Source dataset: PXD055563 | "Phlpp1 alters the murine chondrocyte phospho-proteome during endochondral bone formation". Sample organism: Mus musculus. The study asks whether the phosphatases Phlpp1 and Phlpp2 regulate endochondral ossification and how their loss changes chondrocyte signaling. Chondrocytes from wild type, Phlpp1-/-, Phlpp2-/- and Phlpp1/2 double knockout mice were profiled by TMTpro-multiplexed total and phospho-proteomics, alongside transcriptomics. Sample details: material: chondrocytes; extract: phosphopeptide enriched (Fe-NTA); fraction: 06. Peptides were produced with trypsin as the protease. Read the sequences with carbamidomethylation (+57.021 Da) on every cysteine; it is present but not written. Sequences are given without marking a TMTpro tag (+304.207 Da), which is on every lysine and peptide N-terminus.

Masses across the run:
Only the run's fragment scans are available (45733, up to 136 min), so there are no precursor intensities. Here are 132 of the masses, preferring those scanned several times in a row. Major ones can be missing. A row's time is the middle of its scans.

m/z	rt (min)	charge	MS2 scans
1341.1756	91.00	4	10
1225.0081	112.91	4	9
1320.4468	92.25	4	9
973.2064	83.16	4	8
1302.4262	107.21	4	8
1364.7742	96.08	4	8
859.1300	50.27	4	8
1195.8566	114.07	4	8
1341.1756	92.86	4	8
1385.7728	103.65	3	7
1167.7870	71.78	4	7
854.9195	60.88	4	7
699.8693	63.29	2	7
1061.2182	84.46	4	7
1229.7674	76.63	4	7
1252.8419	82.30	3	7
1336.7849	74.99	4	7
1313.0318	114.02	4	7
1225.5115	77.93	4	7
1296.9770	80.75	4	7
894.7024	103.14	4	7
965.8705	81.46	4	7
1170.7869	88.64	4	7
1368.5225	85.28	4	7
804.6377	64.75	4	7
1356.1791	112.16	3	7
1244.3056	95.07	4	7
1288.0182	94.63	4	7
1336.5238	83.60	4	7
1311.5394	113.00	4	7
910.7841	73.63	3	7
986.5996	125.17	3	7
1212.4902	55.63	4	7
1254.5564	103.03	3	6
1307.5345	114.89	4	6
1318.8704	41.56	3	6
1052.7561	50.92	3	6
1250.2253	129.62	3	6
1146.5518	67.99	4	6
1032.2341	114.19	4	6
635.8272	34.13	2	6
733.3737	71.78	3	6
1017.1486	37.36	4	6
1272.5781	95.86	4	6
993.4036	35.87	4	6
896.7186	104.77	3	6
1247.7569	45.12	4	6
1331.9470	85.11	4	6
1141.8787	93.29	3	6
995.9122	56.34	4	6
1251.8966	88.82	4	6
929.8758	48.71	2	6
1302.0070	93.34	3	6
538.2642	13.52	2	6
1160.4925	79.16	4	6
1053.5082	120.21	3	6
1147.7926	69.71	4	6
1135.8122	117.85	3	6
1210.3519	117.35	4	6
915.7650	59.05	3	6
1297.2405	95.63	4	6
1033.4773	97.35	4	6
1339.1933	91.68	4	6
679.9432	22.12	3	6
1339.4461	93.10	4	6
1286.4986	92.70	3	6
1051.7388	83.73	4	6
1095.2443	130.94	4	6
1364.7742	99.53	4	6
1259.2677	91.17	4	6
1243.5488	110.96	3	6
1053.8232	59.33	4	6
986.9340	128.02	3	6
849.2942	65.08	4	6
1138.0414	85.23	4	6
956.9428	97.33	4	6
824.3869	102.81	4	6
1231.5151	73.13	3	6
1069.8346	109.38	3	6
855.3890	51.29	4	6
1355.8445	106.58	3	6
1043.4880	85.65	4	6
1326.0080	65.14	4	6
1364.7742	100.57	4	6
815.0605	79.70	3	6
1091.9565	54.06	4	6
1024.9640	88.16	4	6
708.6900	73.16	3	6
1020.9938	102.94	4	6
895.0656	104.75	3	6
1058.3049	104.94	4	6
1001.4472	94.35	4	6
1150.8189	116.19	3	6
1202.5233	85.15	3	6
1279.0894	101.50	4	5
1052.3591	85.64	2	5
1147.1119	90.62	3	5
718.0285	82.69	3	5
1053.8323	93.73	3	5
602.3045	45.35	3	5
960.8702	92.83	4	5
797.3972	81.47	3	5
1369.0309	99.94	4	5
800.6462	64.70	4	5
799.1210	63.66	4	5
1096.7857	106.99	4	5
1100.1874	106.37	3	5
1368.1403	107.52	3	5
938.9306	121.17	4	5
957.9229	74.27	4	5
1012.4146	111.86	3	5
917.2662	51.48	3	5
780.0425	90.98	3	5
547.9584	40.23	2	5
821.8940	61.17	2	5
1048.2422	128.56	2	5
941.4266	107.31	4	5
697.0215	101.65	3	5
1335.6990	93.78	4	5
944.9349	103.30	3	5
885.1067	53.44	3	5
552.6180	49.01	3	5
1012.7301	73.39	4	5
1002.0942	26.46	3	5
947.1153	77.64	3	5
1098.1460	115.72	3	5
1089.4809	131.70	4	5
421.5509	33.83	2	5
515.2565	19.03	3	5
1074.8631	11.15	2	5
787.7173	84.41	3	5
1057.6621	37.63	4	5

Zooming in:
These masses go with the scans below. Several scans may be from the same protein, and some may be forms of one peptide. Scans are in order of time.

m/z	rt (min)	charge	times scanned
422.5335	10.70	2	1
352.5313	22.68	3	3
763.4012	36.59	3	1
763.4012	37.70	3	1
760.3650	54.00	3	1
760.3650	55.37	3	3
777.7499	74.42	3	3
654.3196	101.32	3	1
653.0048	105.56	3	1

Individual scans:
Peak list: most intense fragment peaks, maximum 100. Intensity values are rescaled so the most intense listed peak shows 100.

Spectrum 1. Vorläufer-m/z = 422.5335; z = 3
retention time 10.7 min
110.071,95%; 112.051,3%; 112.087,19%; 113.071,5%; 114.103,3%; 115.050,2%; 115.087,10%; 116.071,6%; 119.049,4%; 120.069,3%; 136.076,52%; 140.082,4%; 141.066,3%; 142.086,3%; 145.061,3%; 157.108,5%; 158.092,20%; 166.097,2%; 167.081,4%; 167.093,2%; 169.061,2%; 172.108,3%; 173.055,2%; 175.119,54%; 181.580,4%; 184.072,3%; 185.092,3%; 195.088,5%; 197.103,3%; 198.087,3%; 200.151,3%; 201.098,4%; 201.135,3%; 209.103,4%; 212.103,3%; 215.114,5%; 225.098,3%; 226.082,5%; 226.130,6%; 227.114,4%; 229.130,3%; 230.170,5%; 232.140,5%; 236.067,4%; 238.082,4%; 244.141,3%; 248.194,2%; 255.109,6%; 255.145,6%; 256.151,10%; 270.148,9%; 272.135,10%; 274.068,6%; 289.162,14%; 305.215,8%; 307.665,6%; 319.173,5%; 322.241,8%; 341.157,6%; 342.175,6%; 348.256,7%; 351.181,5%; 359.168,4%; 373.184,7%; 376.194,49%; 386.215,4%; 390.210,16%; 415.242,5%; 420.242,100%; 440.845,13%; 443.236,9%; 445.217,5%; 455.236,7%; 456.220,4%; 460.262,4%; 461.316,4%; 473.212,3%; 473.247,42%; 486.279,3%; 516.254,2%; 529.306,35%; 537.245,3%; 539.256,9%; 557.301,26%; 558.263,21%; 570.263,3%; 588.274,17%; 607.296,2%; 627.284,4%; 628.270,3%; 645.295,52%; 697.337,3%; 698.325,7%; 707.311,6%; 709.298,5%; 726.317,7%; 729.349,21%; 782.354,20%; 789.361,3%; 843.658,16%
Putative peptide: DHGDM[Oxidation]TNR [very strong]
Annotated peaks:
110.071  immonium H
112.087  immonium R-NH3
157.108  y1-H2O
158.092  y1-NH3
175.119  y1
270.148  b2-H2O 2+
272.135  y2-NH3
289.162  y2
305.215  tag ion
307.665  b3 2+
373.184  y3-NH3
390.210  y3
420.242  b1
473.247  y4-CH4SO
529.306  a2
537.245  y4
557.301  b2
588.274  y5-CH4SO
645.295  y6-CH4SO
709.298  y6
729.349  b4
782.354  y7-CH4SO

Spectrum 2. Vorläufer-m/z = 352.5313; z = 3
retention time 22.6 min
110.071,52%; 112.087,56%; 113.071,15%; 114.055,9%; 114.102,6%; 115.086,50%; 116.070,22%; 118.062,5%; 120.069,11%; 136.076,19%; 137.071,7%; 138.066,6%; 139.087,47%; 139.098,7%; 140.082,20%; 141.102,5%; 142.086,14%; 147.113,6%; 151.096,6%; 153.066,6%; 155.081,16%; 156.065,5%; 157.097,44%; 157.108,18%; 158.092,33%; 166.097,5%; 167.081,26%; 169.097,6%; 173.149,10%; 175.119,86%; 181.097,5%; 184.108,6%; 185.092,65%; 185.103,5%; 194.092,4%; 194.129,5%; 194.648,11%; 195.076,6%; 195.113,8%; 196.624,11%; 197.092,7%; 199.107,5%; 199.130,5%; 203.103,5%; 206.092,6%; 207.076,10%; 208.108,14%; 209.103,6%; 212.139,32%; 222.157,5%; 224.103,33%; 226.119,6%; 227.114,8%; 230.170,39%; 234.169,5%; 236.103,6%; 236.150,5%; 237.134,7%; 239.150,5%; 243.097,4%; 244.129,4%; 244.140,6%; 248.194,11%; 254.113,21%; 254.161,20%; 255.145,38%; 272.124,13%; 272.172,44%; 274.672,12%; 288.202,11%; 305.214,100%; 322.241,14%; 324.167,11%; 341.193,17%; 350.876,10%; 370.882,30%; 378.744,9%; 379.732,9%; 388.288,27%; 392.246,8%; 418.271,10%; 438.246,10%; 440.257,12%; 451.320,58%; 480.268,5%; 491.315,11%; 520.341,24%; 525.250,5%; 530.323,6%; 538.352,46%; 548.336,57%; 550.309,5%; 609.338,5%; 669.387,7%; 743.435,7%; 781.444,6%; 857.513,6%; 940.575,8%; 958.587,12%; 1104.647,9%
Putative peptide: SVGFADR [strong]
Annotated peaks:
112.087  immonium R-NH3
157.108  y1-H2O
158.092  y1-NH3
175.119  y1
181.097  y3 2+
305.214  tag ion
392.246  b1
491.315  b2
520.341  a3
530.323  b3-H2O
548.336  b3

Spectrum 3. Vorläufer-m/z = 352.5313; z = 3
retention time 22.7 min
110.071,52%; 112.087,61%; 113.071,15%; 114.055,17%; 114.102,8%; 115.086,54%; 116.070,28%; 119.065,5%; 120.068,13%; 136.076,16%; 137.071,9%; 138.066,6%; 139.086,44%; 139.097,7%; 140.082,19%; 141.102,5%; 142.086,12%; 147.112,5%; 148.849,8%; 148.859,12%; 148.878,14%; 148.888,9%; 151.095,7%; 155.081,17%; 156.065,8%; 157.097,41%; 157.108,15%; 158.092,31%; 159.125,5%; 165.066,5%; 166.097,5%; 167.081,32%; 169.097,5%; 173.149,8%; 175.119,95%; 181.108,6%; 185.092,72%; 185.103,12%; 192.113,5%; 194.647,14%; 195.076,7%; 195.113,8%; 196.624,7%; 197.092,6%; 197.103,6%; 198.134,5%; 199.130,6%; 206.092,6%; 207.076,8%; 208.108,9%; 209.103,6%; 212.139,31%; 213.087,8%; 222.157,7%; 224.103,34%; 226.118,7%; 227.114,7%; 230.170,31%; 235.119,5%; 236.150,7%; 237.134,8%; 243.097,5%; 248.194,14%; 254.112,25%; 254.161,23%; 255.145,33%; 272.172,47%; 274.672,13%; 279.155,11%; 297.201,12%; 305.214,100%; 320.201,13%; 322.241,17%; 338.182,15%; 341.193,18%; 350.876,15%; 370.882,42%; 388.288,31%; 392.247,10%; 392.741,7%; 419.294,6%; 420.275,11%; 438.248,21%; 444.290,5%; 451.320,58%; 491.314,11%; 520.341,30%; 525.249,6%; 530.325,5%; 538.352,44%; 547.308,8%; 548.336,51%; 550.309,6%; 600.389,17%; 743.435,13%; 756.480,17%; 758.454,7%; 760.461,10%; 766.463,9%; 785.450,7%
Same precursor as scan 2 and at about the same time. Recurring here: scan 2's b1, b2, b3 and y1.
Putative peptide: SVGFADR [moderate]
Annotated peaks:
112.087  immonium R-NH3
157.108  y1-H2O
158.092  y1-NH3
175.119  y1
305.214  tag ion
392.247  b1
491.314  b2
520.341  a3
530.325  b3-H2O
548.336  b3

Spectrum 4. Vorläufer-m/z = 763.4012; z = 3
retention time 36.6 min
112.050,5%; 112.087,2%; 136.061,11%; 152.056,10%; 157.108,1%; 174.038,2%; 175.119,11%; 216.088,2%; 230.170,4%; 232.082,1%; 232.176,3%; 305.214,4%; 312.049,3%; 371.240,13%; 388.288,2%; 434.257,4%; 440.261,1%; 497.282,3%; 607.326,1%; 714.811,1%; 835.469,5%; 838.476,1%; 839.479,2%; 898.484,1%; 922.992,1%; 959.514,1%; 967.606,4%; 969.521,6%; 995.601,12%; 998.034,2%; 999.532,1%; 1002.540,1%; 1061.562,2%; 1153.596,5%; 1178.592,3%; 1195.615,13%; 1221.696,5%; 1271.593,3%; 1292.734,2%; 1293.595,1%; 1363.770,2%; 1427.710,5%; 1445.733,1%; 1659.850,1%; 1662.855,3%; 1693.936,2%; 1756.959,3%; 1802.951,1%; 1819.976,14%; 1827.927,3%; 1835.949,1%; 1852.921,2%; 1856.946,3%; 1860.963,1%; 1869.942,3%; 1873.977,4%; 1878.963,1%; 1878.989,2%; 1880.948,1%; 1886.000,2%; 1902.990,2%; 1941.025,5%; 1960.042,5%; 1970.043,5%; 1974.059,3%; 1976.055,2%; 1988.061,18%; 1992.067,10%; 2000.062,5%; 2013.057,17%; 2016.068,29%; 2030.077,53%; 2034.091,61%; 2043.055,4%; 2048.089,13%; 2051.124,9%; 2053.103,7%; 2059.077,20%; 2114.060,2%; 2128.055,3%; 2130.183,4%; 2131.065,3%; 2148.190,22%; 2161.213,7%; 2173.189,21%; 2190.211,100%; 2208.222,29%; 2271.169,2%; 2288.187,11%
Putative peptide: EKEPEAASSRGS[Phospho]PVR [strong]
Annotated peaks:
112.087  immonium R-NH3
157.108  y1-H2O
175.119  y1
305.214  tag ion
371.240  y3
434.257  b1
440.261  y4-H3PO4
497.282  y5-H3PO4
898.484  y9-H3PO4
967.606  a3
969.521  y10-H3PO4
995.601  b3
1195.615  y12-H3PO4
1221.696  b5
1292.734  b6
1293.595  y12
1363.770  b7
1693.936  b10
1756.959  y14-H3PO4
1819.976  b12-H3PO4
2114.060  b14
2288.187  precursor

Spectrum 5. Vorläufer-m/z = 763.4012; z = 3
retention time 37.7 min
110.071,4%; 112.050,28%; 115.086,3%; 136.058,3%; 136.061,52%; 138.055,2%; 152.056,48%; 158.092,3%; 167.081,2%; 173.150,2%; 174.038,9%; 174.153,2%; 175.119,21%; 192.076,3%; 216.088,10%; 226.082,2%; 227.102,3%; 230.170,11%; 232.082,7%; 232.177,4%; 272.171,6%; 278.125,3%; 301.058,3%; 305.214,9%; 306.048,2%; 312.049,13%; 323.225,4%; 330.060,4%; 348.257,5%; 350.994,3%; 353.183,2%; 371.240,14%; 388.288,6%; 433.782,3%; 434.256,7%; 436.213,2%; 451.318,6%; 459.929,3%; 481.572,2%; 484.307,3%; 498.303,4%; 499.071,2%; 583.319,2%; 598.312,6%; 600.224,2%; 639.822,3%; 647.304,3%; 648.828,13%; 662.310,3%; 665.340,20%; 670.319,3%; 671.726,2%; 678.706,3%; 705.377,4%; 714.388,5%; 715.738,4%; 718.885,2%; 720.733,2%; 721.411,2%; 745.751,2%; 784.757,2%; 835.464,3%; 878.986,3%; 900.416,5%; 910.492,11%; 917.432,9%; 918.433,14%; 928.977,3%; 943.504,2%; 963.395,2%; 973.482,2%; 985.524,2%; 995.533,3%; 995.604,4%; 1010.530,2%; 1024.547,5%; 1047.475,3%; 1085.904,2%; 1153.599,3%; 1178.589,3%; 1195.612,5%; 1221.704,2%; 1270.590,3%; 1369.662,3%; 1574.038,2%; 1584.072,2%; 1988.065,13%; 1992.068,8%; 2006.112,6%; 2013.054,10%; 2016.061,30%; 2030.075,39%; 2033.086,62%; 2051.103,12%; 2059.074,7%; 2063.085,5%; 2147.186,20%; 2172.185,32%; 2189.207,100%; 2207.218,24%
The same precursor as scan 4. Shared peaks include that scan's b1, b3, b5, y1 and y3.
Putative peptide: EKEPEAASSRGS[Phospho]PVR [moderate]; or EKEPEAASS[Phospho]RGSPVR [very weak]; or EKEPEAAS[Phospho]SRGSPVR [very weak]
The doubt is over which residue is modified.
Annotated peaks (best match):
158.092  y1-NH3
175.119  y1
305.214  tag ion
371.240  y3
433.782  b2 2+
434.256  b1
498.303  b3 2+
598.312  y12-H3PO4 2+
647.304  y12 2+
878.986  y14-H3PO4 2+
910.492  b12-H3PO4 2+
995.604  b3
1195.612  y12-H3PO4
1221.704  b5

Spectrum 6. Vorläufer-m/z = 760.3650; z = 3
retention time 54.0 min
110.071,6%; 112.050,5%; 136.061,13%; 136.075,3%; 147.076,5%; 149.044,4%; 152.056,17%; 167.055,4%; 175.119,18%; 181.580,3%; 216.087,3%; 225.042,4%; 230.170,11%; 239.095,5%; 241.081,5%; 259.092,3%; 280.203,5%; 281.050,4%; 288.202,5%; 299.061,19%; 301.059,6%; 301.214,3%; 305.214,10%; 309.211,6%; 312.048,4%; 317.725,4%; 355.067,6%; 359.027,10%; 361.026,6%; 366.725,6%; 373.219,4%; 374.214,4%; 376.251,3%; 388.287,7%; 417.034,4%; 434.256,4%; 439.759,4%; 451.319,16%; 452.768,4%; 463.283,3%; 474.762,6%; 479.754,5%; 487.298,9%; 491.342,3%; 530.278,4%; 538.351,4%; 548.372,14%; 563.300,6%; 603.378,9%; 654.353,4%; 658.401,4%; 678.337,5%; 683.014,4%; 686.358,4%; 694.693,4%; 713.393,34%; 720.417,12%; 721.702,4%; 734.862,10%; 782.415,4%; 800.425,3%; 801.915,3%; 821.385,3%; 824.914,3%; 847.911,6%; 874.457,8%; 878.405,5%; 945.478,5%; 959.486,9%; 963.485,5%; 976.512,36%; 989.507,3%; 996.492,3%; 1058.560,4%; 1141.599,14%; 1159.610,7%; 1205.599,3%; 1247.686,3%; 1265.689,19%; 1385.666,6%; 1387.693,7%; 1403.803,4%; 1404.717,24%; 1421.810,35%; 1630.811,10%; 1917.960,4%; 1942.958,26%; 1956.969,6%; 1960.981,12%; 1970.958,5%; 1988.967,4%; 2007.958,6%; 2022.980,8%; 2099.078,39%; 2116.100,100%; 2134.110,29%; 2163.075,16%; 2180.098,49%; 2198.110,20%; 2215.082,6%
Putative peptide: RRDEDM[Oxidation]LYS[Phospho]PELAQR [very strong]
Annotated peaks:
136.075  immonium Y
175.119  y1
305.214  tag ion
309.211  b2 2+
366.725  b3 2+
374.214  y3
479.754  b5-H2O 2+
487.298  y4
713.393  y6
734.862  b9-H3PO4 2+
782.415  y7-H3PO4
847.911  b11-H3PO4 2+
945.478  y8-H3PO4
959.486  b5-NH3
976.512  b5
1058.560  y9-H3PO4
1205.599  y10-H3PO4

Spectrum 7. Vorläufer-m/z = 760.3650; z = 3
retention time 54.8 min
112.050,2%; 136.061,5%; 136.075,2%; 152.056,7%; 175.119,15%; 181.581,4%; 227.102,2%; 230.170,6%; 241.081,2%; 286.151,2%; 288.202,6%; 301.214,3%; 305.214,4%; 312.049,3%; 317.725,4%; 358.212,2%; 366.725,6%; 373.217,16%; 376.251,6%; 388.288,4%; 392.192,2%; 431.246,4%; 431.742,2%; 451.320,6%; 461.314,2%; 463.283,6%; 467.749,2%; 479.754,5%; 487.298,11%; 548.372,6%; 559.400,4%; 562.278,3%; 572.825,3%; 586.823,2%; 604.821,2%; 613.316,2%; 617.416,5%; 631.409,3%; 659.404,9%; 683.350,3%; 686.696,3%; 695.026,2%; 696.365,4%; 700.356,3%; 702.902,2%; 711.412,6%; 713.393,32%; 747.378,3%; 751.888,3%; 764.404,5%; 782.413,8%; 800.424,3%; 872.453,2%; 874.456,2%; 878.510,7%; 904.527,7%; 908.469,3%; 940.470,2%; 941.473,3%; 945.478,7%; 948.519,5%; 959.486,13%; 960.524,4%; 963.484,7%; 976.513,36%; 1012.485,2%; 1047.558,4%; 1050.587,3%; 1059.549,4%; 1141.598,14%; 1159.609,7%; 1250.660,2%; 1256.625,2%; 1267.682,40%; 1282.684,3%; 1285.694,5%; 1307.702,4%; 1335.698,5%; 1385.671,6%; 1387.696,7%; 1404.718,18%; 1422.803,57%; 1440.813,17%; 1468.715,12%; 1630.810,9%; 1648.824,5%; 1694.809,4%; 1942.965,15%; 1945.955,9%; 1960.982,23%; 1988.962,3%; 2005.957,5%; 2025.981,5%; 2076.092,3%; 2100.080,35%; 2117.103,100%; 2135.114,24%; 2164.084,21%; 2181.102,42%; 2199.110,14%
The same precursor as scan 6. Shared peaks include scan 6's b3 2+, b5, y1, y4 and y6.
Putative peptide: RRDEDM[Oxidation]LYS[Phospho]PELAQR [very strong]
Annotated peaks:
136.075  immonium Y
175.119  y1
286.151  y2-NH3
305.214  tag ion
358.212  b3-NH3 2+
366.725  b3 2+
431.246  b4 2+
461.314  b1
479.754  b5-H2O 2+
487.298  y4
562.278  b6 2+
617.416  b2
696.365  y6-NH3
700.356  b8 2+
713.393  y6
782.413  y7-H3PO4
945.478  y8-H3PO4
948.519  a5
959.486  b5-NH3
976.513  b5
1059.549  b6-CH4SO
1335.698  b8-CH4SO
1468.715  b9-H3PO4
1694.809  b11-H3PO4

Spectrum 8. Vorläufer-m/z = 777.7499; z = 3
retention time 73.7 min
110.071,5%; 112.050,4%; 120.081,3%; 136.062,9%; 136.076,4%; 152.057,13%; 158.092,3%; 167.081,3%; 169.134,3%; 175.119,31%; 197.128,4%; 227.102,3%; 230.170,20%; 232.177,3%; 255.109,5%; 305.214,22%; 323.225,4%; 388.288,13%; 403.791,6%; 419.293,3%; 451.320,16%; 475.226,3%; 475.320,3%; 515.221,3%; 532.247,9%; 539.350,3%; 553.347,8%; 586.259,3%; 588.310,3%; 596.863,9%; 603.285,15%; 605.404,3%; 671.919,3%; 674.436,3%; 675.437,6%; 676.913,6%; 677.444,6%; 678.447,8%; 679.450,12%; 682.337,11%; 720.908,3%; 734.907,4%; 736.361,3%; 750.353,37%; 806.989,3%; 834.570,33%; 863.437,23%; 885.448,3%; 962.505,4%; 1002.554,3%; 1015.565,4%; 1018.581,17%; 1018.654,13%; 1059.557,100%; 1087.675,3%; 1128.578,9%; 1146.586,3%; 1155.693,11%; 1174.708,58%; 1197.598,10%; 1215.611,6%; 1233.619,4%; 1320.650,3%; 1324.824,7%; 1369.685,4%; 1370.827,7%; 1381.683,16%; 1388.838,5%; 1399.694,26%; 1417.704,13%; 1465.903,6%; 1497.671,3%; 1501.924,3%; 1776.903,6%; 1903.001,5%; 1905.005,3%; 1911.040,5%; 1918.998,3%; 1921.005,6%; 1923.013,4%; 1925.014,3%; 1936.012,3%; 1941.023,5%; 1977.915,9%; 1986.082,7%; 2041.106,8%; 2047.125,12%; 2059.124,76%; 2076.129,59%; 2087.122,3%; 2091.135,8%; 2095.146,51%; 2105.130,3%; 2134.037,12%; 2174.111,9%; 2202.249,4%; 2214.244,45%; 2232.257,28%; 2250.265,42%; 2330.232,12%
Putative peptide: PKPSSS[Phospho]PVIFAGGQDR [strong]
Annotated peaks:
120.081  immonium F
158.092  y1-NH3
169.134  int(PV-CO)
175.119  y1
197.128  int(PV)
305.214  tag ion
475.226  y4
515.221  y5-NH3
532.247  y5
553.347  b5 2+
586.259  y6-NH3
603.285  y6
734.907  b8 2+
750.353  y7
834.570  b2
863.437  y8
962.505  y9
1018.654  b4
1059.557  y10
1087.675  b5-H2O
1128.578  y11-H3PO4
1174.708  b6-H3PO4
1215.611  y12-H3PO4
1370.827  b8-H3PO4
1399.694  y14-H3PO4
1497.671  y14

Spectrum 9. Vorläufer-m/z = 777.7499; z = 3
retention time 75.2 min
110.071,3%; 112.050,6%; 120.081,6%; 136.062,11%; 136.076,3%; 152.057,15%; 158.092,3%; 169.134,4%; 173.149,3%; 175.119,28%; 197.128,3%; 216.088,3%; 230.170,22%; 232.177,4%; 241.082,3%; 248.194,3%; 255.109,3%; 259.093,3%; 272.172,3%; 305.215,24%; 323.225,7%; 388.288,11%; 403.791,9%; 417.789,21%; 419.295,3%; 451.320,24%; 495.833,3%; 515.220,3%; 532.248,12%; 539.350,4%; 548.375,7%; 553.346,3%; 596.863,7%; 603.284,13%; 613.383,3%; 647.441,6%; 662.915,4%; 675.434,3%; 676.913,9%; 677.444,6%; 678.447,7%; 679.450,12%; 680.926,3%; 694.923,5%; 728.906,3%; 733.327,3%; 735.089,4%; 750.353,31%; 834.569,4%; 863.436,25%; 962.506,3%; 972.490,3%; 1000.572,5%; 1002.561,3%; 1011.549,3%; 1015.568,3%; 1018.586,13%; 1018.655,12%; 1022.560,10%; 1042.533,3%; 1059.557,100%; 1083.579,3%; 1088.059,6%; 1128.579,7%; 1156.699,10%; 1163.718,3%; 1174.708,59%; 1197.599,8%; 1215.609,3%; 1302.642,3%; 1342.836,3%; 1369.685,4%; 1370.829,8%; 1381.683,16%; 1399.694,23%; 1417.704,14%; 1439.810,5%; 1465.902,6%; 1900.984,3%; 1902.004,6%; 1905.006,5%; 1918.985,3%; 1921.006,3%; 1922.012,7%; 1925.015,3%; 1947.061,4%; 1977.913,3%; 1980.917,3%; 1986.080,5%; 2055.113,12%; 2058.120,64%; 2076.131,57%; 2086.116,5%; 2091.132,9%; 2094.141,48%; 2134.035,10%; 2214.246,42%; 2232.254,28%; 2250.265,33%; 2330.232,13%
Same precursor as scan 8. Shared peaks include scan 8's b5 2+, y1, y5, y6, y7, y8, y9 and y10.
Putative peptide: PKPSSS[Phospho]PVIFAGGQDR [very strong]
Annotated peaks:
120.081  immonium F
158.092  y1-NH3
175.119  y1
305.215  tag ion
417.789  b2 2+
515.220  y5-NH3
532.248  y5
553.346  b5 2+
603.284  y6
733.327  y7-NH3
750.353  y7
834.569  b2
863.436  y8
962.506  y9
1018.655  b4
1042.533  y10-NH3
1059.557  y10
1128.579  y11-H3PO4
1174.708  b6-H3PO4
1215.609  y12-H3PO4
1302.642  y13-H3PO4
1370.829  b8-H3PO4
1399.694  y14-H3PO4

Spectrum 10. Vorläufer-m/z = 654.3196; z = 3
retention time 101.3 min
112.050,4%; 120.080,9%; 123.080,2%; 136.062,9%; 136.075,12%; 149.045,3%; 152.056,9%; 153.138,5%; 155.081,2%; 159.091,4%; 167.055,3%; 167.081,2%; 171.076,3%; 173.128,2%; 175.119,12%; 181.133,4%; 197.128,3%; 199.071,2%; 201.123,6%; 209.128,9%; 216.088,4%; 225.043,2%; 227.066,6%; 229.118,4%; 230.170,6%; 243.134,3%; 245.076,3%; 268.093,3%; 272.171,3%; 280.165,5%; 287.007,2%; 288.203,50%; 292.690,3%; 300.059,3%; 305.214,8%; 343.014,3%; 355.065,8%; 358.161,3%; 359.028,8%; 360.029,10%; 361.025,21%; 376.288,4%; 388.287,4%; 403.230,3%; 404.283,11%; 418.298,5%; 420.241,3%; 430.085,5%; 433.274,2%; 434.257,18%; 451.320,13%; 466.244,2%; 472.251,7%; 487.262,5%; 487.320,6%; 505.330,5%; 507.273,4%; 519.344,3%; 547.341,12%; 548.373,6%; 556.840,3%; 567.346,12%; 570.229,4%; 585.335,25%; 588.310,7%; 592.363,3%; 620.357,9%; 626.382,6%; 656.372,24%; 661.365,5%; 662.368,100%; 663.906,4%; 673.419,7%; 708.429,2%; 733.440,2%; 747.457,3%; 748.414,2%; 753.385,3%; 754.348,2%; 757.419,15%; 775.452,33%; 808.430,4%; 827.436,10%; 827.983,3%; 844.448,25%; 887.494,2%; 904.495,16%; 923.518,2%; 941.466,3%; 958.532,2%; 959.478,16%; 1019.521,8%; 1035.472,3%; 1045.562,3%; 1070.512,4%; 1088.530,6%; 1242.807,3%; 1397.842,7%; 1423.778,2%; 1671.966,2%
Putative peptide: ELDLEDSTALS[Phospho]DLR [very strong]
Annotated peaks:
175.119  y1
201.123  int(LD-CO)
227.066  int(ED-H2O)
229.118  int(LD)
243.134  int(LE)
245.076  int(ED)
288.203  y2
305.214  tag ion
358.161  int(DLE)
403.230  y3
434.257  b1
472.251  y4-H3PO4
519.344  a2
547.341  b2
570.229  y4
585.335  y5-H3PO4
656.372  y6-H3PO4
662.368  b3
747.457  a4
754.348  y6
757.419  y7-H3PO4
775.452  b4
844.448  y8-H3PO4
904.495  b5
959.478  y9-H3PO4
1019.521  b6

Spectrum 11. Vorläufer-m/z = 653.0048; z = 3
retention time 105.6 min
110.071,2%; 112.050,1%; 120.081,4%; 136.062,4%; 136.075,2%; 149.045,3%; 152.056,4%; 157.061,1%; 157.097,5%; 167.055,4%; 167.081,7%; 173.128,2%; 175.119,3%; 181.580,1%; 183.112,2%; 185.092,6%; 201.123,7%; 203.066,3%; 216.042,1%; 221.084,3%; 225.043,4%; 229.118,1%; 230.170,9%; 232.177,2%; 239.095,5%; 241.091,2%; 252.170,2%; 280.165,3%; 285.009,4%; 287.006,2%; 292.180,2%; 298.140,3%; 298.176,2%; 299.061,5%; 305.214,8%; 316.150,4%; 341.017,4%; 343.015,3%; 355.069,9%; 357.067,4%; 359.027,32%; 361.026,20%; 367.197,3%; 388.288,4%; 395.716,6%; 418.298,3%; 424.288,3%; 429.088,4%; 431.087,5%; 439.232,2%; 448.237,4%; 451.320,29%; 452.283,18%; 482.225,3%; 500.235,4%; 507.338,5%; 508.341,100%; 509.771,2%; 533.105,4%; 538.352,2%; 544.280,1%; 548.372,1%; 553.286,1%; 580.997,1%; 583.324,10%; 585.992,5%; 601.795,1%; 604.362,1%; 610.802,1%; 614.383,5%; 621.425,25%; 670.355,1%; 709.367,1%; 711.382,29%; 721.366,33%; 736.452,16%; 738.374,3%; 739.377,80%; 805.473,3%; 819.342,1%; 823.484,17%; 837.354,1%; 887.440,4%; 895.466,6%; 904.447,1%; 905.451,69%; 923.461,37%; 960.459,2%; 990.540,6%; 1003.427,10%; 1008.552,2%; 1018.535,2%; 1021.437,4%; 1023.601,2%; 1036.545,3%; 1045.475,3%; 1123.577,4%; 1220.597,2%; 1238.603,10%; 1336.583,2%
Putative peptide: FMSS[Phospho]PSLSDLGK [strong]
Annotated peaks:
120.081  immonium F
157.097  int(PS-CO)
167.081  int(PS-H2O)
173.128  int(SL-CO)
183.112  int(SL-H2O)
185.092  int(PS)
201.123  int(SL)
203.066  int(SD)
229.118  int(DL)
280.165  int(PSL-H2O)
298.140  int(LSD-H2O)
298.176  int(PSL)
305.214  tag ion
316.150  int(LSD)
424.288  a1
451.320  y1
452.283  b1
500.235  int(PSLSD)
508.341  y2
583.324  b2
621.425  y3
670.355  b3
736.452  y4
739.377  b4-H3PO4
805.473  y5-H2O
819.342  b4-H2O
823.484  y5
837.354  b4
923.461  b6-H3PO4
1003.427  b6-H2O
1021.437  b6
1023.601  y7
1036.545  b7-H3PO4
1123.577  b8-H3PO4
1238.603  b9-H3PO4
1336.583  b9

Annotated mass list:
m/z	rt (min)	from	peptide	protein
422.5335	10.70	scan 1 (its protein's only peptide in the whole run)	DHGDM[Oxidation]TNR	Prpf8 (rests on one peptide)
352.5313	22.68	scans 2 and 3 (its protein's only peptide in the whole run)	SVGFADR	Obscn (rests on one peptide)
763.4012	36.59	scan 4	EKEPEAASSRGS[Phospho]PVR	Usp39
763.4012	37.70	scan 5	EKEPEAASSRGS[Phospho]PVR (site uncertain)	Usp39
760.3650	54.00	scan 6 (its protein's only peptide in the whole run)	RRDEDM[Oxidation]LYS[Phospho]PELAQR	Wbp11 (rests on one peptide)
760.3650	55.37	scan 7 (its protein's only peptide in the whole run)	RRDEDM[Oxidation]LYS[Phospho]PELAQR	Wbp11 (rests on one peptide)
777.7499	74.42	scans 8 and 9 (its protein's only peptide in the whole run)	PKPSSS[Phospho]PVIFAGGQDR	Pcbp2 (rests on one peptide)
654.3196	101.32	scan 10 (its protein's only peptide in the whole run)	ELDLEDSTALS[Phospho]DLR	Syne1 (or a close relative) (rests on one peptide)
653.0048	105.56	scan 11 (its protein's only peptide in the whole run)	FMSS[Phospho]PSLSDLGK	Prr5 (rests on one peptide)